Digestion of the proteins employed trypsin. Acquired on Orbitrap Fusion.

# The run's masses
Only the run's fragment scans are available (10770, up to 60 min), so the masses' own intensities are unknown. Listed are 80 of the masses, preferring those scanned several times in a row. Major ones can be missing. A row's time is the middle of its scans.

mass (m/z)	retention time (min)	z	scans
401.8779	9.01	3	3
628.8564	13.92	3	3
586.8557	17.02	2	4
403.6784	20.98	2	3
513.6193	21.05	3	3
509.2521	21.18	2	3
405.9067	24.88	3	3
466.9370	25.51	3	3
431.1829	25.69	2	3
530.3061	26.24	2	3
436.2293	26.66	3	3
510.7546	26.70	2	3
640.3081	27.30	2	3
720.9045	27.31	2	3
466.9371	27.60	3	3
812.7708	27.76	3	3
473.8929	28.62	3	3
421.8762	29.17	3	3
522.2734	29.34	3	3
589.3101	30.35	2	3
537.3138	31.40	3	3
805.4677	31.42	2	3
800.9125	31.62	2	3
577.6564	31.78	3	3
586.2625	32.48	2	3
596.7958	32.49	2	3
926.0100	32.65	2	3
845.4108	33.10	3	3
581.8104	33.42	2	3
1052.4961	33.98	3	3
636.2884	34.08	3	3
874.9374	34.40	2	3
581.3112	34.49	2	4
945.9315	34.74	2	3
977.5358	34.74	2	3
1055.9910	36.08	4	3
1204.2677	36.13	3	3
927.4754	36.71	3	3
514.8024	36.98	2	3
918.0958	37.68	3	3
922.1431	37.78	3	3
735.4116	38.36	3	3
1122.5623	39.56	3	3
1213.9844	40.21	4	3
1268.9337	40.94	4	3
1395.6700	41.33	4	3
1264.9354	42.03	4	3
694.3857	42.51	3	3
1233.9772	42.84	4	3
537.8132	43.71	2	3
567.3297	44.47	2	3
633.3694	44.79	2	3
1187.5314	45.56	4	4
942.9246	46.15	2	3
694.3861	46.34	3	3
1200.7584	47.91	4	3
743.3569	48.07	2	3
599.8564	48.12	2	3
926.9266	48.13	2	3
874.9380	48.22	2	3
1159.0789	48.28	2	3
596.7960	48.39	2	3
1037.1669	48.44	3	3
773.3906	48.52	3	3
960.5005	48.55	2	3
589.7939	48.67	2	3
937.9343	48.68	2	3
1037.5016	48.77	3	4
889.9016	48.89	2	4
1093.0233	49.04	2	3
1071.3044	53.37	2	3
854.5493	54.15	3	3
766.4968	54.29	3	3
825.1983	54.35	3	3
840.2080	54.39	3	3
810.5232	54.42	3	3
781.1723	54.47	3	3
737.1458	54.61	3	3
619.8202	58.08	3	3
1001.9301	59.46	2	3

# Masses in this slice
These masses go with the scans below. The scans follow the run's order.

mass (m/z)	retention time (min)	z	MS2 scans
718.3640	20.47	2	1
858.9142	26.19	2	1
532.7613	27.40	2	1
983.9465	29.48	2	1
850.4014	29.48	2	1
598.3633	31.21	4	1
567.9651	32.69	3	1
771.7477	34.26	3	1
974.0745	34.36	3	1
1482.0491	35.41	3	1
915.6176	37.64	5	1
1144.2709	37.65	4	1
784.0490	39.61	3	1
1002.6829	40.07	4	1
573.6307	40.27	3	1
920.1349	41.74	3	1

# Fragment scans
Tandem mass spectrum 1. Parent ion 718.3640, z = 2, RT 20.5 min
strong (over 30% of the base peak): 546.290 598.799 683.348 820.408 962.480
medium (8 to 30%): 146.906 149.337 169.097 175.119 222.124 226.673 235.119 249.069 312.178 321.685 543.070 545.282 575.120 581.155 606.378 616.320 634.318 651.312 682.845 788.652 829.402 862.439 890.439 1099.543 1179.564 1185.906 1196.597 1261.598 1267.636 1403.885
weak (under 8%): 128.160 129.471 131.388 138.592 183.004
Match: APAPHAAHHPHHR
Est. probability: 99%
Runners-up: none found
Marked peaks: 598.80: y10^2; 546.29: y4; 683.35: y5; 962.48: y8; 820.41: y6; 890.44: b9; 235.12: int PH; 682.85: y12^2; 1267.64: y11; 862.44: a9; 1099.54: y9; 175.12: y1; 634.32: y11^2; 169.10: b2; 651.31: int PHAAHH; 616.32: b7; 1196.60: y10; 222.12: b3-18; 1261.60: b12; 1179.56: y10-17; 545.28: b6; 312.18: y2

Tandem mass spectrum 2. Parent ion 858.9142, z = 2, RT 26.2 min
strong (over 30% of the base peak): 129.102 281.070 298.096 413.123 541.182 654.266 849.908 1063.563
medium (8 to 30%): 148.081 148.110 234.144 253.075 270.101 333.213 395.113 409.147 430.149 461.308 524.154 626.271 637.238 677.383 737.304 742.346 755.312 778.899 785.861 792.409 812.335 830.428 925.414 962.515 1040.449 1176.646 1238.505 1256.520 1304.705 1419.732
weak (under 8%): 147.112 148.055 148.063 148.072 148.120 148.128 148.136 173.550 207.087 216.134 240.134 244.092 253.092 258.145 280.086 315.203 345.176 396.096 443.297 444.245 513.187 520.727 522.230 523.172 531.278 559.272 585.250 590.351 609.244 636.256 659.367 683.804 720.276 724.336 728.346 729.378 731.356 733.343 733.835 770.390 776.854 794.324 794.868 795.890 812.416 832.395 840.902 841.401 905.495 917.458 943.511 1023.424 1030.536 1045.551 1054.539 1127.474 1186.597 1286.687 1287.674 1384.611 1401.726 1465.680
Match: C(+57.02)HDQLTGLDSEKVSK
Est. probability: 99%
Runners-up: none found
Marked peaks: 298.10: b2; 129.10: y1-18; 1063.56: y10; 413.12: b3; 541.18: b4; 654.27: b5; 849.91: prec-18^2; 962.52: y9; 1419.73: y13; 234.14: y2; 677.38: y6; 333.21: y3; 1256.52: b11; 778.90: y14^2; 1176.65: y11; 461.31: y4; 742.35: b13^2; 792.41: y7; 1304.71: y12; 626.27: a5; 1040.45: b9; 755.31: b6; 524.15: b4-17; 925.41: b8; 270.10: a2; 737.30: b6-18; 785.86: b14^2; 395.11: b3-18; 1238.51: b11-18; 812.34: b7; 637.24: b5-17; 733.34: b13-18^2; 1287.67: y12-17; 444.25: y8-18^2; 147.11: y1; 1384.61: b12; 636.26: b5-18; 216.13: y2-18; 240.13: int EK-18; 1023.42: b9-17; 590.35: y5; 905.50: y8; 1045.55: y10-18; 776.85: b14-18^2; 1286.69: y12-18; 253.09: int HD; 523.17: b4-18; 315.20: y3-18; 733.84: b13-17^2; 1127.47: b10; 513.19: a4; 1401.73: y13-18; 244.09: int DQ; 280.09: b2-18; 258.15: int EK; 1465.68: b13-18; 683.80: b12-18^2; 345.18: int SEK; 443.30: y4-18; 659.37: y6-18; 794.32: b7-18; 770.39: y14-17^2; 520.73: b9^2

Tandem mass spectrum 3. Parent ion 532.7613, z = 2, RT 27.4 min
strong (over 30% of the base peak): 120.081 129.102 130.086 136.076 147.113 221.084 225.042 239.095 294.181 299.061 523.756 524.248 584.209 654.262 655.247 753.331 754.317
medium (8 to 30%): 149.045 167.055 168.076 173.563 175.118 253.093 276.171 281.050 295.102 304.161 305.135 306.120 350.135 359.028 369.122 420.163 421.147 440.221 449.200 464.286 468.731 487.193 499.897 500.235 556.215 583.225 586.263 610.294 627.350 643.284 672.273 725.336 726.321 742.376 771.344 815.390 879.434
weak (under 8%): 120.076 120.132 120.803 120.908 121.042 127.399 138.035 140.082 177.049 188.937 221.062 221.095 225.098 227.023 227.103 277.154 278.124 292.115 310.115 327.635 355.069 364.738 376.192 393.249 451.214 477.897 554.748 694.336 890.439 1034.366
Match: QGHDYAVFK
Est. probability: 99%
Runners-up: none found
Marked peaks: 120.08: Imm-F; 655.25: b6-17; 147.11: y1; 294.18: y2; 524.25: prec-17^2; 129.10: y1-18; 130.09: y1-17; 584.21: b5-17; 136.08: Imm-Y; 654.26: b6-18; 753.33: b7-18; 754.32: b7-17; 523.76: prec-18^2; 421.15: b4-17; 742.38: y6; 627.35: y5; 771.34: b7; 440.22: y7^2; 420.16: b4-18; 253.09: int HD; 464.29: y4; 672.27: b6; 350.14: int DYA; 306.12: b3-17; 168.08: b2-18; 583.23: b5-18; 879.43: y7; 305.14: b3-18; 487.19: int HDYA; 449.20: int DYAV; 276.17: y2-18; 468.73: y8^2; 393.25: y3; 327.64: b6-18^2; 310.12: int GHD; 292.12: b5-18^2; 277.15: y2-17; 225.10: int HD-28

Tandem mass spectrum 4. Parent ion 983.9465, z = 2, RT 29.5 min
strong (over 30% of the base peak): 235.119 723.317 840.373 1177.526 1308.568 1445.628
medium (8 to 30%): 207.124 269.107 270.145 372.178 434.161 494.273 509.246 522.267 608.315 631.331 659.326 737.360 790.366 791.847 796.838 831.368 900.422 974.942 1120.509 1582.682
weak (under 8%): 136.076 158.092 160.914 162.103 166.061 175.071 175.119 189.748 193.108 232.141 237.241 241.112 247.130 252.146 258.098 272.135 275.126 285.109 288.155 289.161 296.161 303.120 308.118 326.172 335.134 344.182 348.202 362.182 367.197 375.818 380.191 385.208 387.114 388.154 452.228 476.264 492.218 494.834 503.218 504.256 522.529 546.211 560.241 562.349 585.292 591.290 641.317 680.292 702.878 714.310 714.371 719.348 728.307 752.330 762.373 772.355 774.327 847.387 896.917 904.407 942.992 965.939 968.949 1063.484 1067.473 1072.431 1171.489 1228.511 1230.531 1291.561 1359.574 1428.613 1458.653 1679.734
Match: SSLPHHMGGYYEVGYGGR
Est. probability: 99%
Runners-up: none found
Marked peaks: 840.37: y15^2; 1177.53: y11; 1308.57: y12; 723.32: y13^2; 1445.63: y13; 235.12: int PH; 631.33: a6; 791.85: y14^2; 522.27: b5; 659.33: b6; 608.32: y6; 207.12: int PH-28; 974.94: prec-18^2; 372.18: int PHH; 790.37: b7; 509.25: y5; 494.27: a5; 1120.51: y10; 1582.68: y14; 900.42: y8; 270.15: b3-18; 269.11: int HM; 831.37: y15-18^2; 737.36: y7; 896.92: y16^2; 1679.73: y15; 289.16: y3; 1359.57: b12; 504.26: b5-18; 641.32: b6-18; 1063.48: y9; 503.22: int PHHM; 762.37: a7; 275.13: int HH; 847.39: b8; 175.12: y1; 385.21: b4; 772.36: b7-18; 272.14: y3-17; 367.20: b4-18; 241.11: int HM-28; 175.07: b2; 560.24: int PHHMG; 136.08: Imm-Y; 158.09: y1-17; 1230.53: b11; 904.41: b9; 492.22: y5-17; 1458.65: b13; 591.29: y6-17; 1067.47: b10; 348.20: int LPH; 714.31: y13-18^2; 680.29: b12^2; 719.35: y7-18; 288.16: b3; 452.23: y4; 247.13: int HH-28; 335.13: int GYGG; 232.14: y2

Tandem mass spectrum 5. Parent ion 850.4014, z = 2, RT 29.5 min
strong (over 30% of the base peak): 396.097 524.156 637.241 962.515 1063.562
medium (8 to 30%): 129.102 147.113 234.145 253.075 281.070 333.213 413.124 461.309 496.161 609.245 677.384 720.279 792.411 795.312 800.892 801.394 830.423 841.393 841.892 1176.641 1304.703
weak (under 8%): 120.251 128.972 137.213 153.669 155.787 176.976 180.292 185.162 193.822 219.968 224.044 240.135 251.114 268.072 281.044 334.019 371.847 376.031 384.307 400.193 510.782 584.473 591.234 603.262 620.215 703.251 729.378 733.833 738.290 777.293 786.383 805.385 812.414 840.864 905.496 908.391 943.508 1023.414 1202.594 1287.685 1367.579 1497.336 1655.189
Relative to scan 2, this peptide measures about 17.03 Da lighter. Recurring here: that scan's y4, y6, y7, y8, y9, y10, y11 and y12. Moved by the same mass: that scan's b2 to 281.07, b3 to 396.10, b4 to 524.16, b5 to 637.24, b6 to 738.29.
Match: C(+39.99)HDQLTGLDSEKVSK
Est. probability: 75%
Runners-up: none found
Marked peaks: 524.16: b4; 1063.56: y10; 396.10: b3; 962.52: y9; 637.24: b5; 281.07: b2; 234.15: y2; 720.28: b6-18; 496.16: a4; 1176.64: y11; 253.08: a2; 129.10: y1-18; 792.41: y7; 461.31: y4; 841.89: prec-17^2; 677.38: y6; 333.21: y3; 841.39: prec-18^2; 147.11: y1; 609.25: a5; 795.31: b7; 1304.70: y12; 1023.41: b9; 1287.69: y12-17; 777.29: b7-18; 905.50: y8; 733.83: b13^2; 1367.58: b12; 620.22: b5-17; 908.39: b8; 738.29: b6

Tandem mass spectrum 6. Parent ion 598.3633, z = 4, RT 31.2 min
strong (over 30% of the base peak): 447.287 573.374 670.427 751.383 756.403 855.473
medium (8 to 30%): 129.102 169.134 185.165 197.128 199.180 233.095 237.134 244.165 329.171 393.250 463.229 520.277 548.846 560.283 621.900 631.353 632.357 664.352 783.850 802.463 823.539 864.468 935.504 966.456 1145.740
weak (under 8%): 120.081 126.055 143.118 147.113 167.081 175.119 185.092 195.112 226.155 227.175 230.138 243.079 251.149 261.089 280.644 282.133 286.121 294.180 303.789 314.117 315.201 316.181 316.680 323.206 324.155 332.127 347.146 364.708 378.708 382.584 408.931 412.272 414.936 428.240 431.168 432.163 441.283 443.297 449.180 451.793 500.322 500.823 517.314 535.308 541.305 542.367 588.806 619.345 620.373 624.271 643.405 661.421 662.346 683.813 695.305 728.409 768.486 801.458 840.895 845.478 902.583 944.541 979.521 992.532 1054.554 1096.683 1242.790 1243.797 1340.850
Match: VHPEPPVVPVPPPPKPAIVKAPK
Est. probability: 99%
Runners-up: none found
Marked peaks: 670.43: y13^2; 756.40: b7; 573.37: y11^2; 855.47: b8; 447.29: y13^3; 621.90: y12^2; 169.13: int PV-28; 244.17: y2; 463.23: b4; 560.28: b5; 1145.74: y11; 237.13: b2; 823.54: y8; 197.13: int PV; 129.10: y1-18; 520.28: int PEPPV; 393.25: int PPVV; 329.17: b6^2; 294.18: int PPV; 195.11: int PP; 428.24: b8^2; 226.16: y2-18; 768.49: y15^2; 414.94: y12^3; 147.11: y1; 323.21: int PPK; 324.16: int PEP; 619.35: int PEPPVV; 1243.80: y12 13C; 315.20: y3; 1242.79: y12; 412.27: y8^2; 382.58: y11^3; 280.64: b5^2; 728.41: a7; 443.30: y4; 517.31: int PPPPK; 542.37: y5; 316.18: b3-18; 378.71: b7^2; 643.41: y19^3

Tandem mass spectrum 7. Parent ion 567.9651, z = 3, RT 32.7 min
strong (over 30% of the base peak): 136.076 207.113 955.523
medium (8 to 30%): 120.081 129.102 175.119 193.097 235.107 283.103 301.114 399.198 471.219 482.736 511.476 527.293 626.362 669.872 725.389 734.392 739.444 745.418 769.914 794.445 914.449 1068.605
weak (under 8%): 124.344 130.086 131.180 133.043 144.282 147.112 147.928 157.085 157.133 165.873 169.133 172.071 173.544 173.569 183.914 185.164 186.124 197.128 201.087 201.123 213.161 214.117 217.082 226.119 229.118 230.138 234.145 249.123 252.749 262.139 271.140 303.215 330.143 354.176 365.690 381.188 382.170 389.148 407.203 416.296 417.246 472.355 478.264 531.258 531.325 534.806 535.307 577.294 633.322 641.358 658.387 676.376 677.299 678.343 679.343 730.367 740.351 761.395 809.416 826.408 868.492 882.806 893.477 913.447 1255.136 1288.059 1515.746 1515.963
Match: YAEGNVISEIVKHDK
Est. probability: 99%
Runners-up: none found
Marked peaks: 136.08: Imm-Y; 207.11: a2; 955.52: y8; 235.11: b2; 1068.61: y9; 399.20: y3; 769.91: y14^2; 669.87: y12^2; 527.29: y4; 725.39: y13-18^2; 129.10: y1-18; 734.39: y13^2; 283.10: int EGN-18; 739.44: y6; 301.11: int EGN; 626.36: y5; 478.26: y8^2; 147.11: y1; 201.12: int IS; 271.14: int GNV; 535.31: y9^2 13C; 201.09: int AE; 534.81: y9^2; 262.14: y2; 172.07: int GN; 130.09: y1-17; 868.49: y7; 382.17: y3-17; 185.16: int VI-28; 217.08: int SE; 381.19: y3-18; 641.36: y11^2; 761.40: y14-17^2; 186.12: int NV-28; 213.16: int VI; 214.12: int NV

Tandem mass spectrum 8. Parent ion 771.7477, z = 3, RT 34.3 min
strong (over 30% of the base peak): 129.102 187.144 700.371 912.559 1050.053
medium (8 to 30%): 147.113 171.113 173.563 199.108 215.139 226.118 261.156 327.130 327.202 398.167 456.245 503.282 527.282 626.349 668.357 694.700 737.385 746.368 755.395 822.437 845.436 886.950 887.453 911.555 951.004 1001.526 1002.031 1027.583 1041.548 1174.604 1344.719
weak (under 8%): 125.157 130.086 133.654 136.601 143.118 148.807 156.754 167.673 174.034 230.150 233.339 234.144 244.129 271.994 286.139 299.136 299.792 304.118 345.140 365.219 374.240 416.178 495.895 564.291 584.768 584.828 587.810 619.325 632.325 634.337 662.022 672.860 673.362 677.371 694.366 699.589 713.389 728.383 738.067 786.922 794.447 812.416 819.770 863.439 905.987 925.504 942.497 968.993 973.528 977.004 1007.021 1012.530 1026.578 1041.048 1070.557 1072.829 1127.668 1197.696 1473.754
Match: TLPTKEAVEGLSNKVNEELNK
Est. probability: 99%
Runners-up: none found
Marked peaks: 187.14: a2; 700.37: y19^3; 1050.05: y19^2; 129.10: y1-18; 845.44: y7; 951.00: y17^2; 887.45: y16^2 13C; 1002.03: y18^2 13C; 1174.60: y10; 261.16: y2; 215.14: b2; 746.37: y6; 886.95: y16^2; 1001.53: y18^2; 626.35: int PTKEAV; 327.20: int PTK; 822.44: y15^2; 171.11: int AV; 199.11: int PT; 456.25: int PTKE; 147.11: y1; 503.28: y4; 1041.55: y19-17^2; 527.28: int PTKEA; 1344.72: y12; 737.39: y13^2; 673.36: y12^2 13C; 244.13: y2-17; 738.07: y20^3; 942.50: y17-17^2; 632.33: y5; 230.15: int TK; 1473.75: y13; 143.12: int AV-28; 374.24: y3; 672.86: y12^2; 905.99: b17^2; 1041.05: y19-18^2; 587.81: y10^2; 786.92: y14^2; 1070.56: y9-17; 973.53: y8; 130.09: y1-17; 286.14: int VEG

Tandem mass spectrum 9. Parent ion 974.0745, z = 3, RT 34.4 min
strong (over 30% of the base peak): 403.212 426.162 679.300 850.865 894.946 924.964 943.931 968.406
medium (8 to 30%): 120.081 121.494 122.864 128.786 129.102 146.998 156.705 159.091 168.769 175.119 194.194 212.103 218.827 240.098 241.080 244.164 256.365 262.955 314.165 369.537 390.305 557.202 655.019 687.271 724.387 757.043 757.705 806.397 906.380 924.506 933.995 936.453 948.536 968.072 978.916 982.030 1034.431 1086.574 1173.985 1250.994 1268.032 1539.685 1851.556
Match: QEQGMFDQQQPMDGGYRDQYDMPR
Est. probability: 90%
Runners-up: none found
Marked peaks: 679.30: y11^2; 968.41: prec-17^3; 850.87: y14^2; 426.16: b4-17; 403.21: y3; 906.38: y7-18; 1034.43: y17-17^2; 240.10: b2-18; 968.07: prec-18^3; 1268.03: y21^2; 1173.99: y19^2; 978.92: y16^2; 175.12: y1; 1250.99: b21-17^2; 241.08: b2-17; 557.20: b5-17; 120.08: Imm-F

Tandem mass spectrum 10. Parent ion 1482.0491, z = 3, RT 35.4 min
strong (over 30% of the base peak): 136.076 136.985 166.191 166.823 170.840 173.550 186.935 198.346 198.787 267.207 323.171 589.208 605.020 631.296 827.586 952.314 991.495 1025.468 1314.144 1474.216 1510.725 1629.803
Match: no reliable match

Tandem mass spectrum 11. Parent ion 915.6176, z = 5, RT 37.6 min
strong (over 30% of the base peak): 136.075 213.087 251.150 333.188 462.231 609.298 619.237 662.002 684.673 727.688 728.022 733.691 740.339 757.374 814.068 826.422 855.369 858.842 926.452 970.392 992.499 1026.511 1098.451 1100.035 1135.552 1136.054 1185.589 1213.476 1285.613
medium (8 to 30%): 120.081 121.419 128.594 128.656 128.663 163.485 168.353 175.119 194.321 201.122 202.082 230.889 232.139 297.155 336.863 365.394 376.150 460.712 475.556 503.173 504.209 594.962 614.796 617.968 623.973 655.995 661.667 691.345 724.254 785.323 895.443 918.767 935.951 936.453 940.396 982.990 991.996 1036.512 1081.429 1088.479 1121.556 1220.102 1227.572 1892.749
Match: HLVTHHHHRPLNGDMSLSEAVSNISSPDYQDQDDMFETGR selected as M+1
Est. probability: 85%
Runners-up: none found
Marked peaks: 757.37: b20^3; 1136.05: b20^2 13C; 926.45: b16-18^2; 1135.55: b20^2; 970.39: y8; 740.34: y6; 462.23: y4; 609.30: y5; 733.69: b19^3; 333.19: y3; 1100.04: b19^2; 1098.45: y9; 855.37: y7; 1213.48: y10; 251.15: b2; 1026.51: b18-18^2; 662.00: b17^3 13C; 213.09: int PD; 136.08: Imm-Y; 826.42: b14^2; 619.24: int PDYQD; 1285.61: b23^2; 858.84: y14^2; 992.50: b17^2 13C; 202.08: int SN; 982.99: b17-18^2; 623.97: b16^3; 1081.43: y9-17; 376.15: int PDY; 992.00: b17^2; 594.96: b15^3; 661.67: b17^3; 175.12: y1; 232.14: y2; 504.21: int PDYQ; 201.12: int VT; 120.08: Imm-F

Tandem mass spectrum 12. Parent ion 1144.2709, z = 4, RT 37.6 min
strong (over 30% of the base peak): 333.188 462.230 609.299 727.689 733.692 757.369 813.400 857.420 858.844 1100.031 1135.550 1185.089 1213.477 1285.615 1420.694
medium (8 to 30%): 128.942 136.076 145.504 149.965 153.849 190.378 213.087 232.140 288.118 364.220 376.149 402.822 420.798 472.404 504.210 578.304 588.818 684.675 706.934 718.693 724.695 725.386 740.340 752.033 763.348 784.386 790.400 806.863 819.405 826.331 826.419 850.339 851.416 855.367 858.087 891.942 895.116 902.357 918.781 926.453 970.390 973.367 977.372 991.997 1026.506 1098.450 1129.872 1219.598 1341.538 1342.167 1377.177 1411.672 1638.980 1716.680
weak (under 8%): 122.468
Match: HLVTHHHHRPLNGDMSLSEAVSNISSPDYQDQDDMFETGR selected as M+1
Est. probability: 99%
Runners-up: none found
Marked peaks: 757.37: b20^3; 858.84: y14^2; 1135.55: b20^2; 1285.62: b23^2; 1185.09: b21^2; 333.19: y3; 733.69: b19^3; 462.23: y4; 1100.03: b19^2; 1213.48: y10; 609.30: y5; 1420.69: b26-17^2; 857.42: b23^3; 970.39: y8; 1098.45: y9; 819.41: b22^3; 855.37: y7; 1716.68: y14; 992.00: b17^2; 902.36: y15^2; 1377.18: b25-17^2; 213.09: int PD; 1219.60: b22-18^2; 232.14: y2; 1341.54: y11; 740.34: y6; 1342.17: b24^2; 1026.51: b18-18^2; 790.40: b21^3; 895.12: b24^3; 504.21: int PDYQ; 376.15: int PDY; 926.45: b16-18^2; 826.42: b14^2; 578.30: b9^2; 891.94: b15^2; 288.12: int SEA; 725.39: b6; 136.08: Imm-Y

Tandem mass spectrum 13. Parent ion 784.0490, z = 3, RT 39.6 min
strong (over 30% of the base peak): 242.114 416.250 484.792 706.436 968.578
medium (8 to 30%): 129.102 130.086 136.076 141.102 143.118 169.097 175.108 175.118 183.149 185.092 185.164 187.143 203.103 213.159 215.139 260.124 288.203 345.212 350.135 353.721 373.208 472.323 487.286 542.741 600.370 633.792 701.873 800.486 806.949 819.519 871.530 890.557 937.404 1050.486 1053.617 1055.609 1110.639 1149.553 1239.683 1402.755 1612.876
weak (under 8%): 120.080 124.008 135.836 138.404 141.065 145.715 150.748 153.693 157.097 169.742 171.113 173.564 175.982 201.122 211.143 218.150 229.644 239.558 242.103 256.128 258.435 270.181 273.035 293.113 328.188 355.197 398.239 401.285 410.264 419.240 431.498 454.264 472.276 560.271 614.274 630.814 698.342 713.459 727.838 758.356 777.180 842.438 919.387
Match: not identified

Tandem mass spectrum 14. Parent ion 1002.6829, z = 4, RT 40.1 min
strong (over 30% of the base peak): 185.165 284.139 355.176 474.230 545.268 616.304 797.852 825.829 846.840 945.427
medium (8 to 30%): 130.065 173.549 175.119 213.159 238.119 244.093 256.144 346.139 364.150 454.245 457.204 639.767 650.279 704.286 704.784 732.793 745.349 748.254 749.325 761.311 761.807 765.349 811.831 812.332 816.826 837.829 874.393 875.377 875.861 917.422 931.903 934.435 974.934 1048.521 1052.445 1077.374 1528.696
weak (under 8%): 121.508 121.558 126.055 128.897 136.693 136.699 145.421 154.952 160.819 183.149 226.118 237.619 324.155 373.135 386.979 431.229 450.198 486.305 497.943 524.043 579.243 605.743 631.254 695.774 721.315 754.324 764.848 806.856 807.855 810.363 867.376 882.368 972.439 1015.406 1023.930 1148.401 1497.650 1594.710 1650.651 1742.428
Match: VIPLAQDHEDENEEGGEVPWAPPEGS(+79.97)EAAEEAAPSDR
Est. probability: 85%
Runners-up: none found
Marked peaks: 797.85: y16-98^2; 474.23: y4; 846.84: y16^2; 545.27: y5; 355.18: int PWA; 284.14: int PW; 616.30: y6; 945.43: y9; 185.17: a2; 175.12: y1; 874.39: y8; 256.14: int PW-28; 745.35: y7; 931.90: b17^2; 749.33: y15-98^2; 213.16: b2; 244.09: int QD; 457.20: y4-17; 837.83: y16-18^2; 454.25: int VPWA; 974.93: y19-98^2; 1497.65: y15-98; 882.37: y17^2; 324.16: int PPE; 373.14: int ENE; 1023.93: y19^2; 972.44: b18-18^2; 1594.71: y16-98; 1015.41: y19-17^2; 867.38: b16^2; 810.36: b14^2; 237.62: y4^2

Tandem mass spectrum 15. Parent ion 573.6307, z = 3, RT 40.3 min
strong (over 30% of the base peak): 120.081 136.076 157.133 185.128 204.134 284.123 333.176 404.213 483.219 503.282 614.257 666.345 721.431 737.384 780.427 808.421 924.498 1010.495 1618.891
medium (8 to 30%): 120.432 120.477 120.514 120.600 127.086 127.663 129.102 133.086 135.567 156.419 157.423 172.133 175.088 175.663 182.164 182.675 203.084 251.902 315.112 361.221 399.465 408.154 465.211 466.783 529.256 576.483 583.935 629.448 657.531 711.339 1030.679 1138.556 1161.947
Match: ALLPGEGAAMAAYVAEGK
Est. probability: 99%
Runners-up: none found
Marked peaks: 185.13: b2; 136.08: Imm-Y; 737.38: y7; 666.35: y6; 503.28: y5; 808.42: y8; 157.13: a2; 404.21: y4; 483.22: int PGEGAA; 284.12: int PGE; 204.13: y2; 1010.50: y10; 780.43: b9; 333.18: y3; 1138.56: y12; 711.34: y15^2; 203.08: int AM; 175.09: int AM-28; 129.10: y1-18

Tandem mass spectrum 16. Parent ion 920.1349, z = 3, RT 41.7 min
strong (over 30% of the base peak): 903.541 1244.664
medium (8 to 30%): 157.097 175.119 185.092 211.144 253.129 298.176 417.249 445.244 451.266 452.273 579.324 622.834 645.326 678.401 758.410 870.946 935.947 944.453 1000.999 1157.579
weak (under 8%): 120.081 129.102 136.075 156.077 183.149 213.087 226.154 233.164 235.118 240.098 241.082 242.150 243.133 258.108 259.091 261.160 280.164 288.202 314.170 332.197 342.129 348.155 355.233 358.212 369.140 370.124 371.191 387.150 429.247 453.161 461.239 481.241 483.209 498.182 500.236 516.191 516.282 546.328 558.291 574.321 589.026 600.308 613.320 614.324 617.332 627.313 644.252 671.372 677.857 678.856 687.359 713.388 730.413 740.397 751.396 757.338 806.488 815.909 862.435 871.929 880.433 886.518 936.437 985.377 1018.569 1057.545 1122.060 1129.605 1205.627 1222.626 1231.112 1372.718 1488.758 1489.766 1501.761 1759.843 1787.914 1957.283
Match: SPLFAELLQEEEQPEDPKVQYLR
Est. probability: 99%
Runners-up: none found
Marked peaks: 903.54: y7; 1244.66: y10; 452.27: y7^2; 298.18: b3; 622.83: y10^2; 185.09: b2; 579.32: y4; 157.10: a2; 935.95: y15-17^2; 758.41: b7; 1001.00: y16^2; 645.33: b6; 1157.58: y19^2; 417.25: a4; 211.14: int PL; 445.24: b4; 678.40: y5; 451.27: y3; 944.45: y15^2; 175.12: y1; 280.16: b3-18; 183.15: int PL-28; 1231.11: y20^2; 558.29: int PLFAE; 258.11: int QE; 342.13: int PED; 1057.55: y17^2; 314.17: int AEL; 461.24: int LFAE; 516.28: b5; 1122.06: y18^2; 1018.57: y8; 387.15: int QEE; 880.43: y14^2; 348.16: int FAE; 242.15: int LQ; 740.40: b7-18; 516.19: int QEEE; 358.21: int PLF; 1372.72: y11; 241.08: int EE-18; 259.09: int EE; 671.37: int PLFAEL; 429.25: int PLFA; 627.31: b6-18; 815.91: y13^2; 369.14: int QEE-18; 332.20: int LFA; 226.15: int PK; 243.13: int EL; 240.10: int QE-18; 1759.84: y14; 213.09: int DP; 614.32: y10-17^2; 617.33: a6; 120.08: Imm-F; 288.20: y2; 730.41: a7; 1501.76: y12; 886.52: y7-17; 261.16: int LF; 371.19: int LQE; 355.23: int LLQ; 677.86: y11-18^2; 136.08: Imm-Y; 233.16: int LF-28; 500.24: int LQEE; 1129.61: y9-18; 806.49: y6

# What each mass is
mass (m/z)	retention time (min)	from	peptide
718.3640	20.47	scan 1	APAPHAAHHPHHR
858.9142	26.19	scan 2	C(+57.02)HDQLTGLDSEKVSK
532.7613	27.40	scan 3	QGHDYAVFK
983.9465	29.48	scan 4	SSLPHHMGGYYEVGYGGR
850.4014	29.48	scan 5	C(+39.99)HDQLTGLDSEKVSK (uncertain)
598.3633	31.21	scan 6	VHPEPPVVPVPPPPKPAIVKAPK
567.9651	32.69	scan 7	YAEGNVISEIVKHDK
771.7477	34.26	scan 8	TLPTKEAVEGLSNKVNEELNK
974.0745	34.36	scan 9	QEQGMFDQQQPMDGGYRDQYDMPR
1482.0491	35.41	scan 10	not assigned
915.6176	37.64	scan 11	HLVTHHHHRPLNGDMSLSEAVSNISSPDYQDQDDMFETGR selected as M+1
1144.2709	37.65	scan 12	HLVTHHHHRPLNGDMSLSEAVSNISSPDYQDQDDMFETGR selected as M+1
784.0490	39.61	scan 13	not assigned
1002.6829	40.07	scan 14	VIPLAQDHEDENEEGGEVPWAPPEGS(+79.97)EAAEEAAPSDR
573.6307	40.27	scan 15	ALLPGEGAAMAAYVAEGK
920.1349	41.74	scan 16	SPLFAELLQEEEQPEDPKVQYLR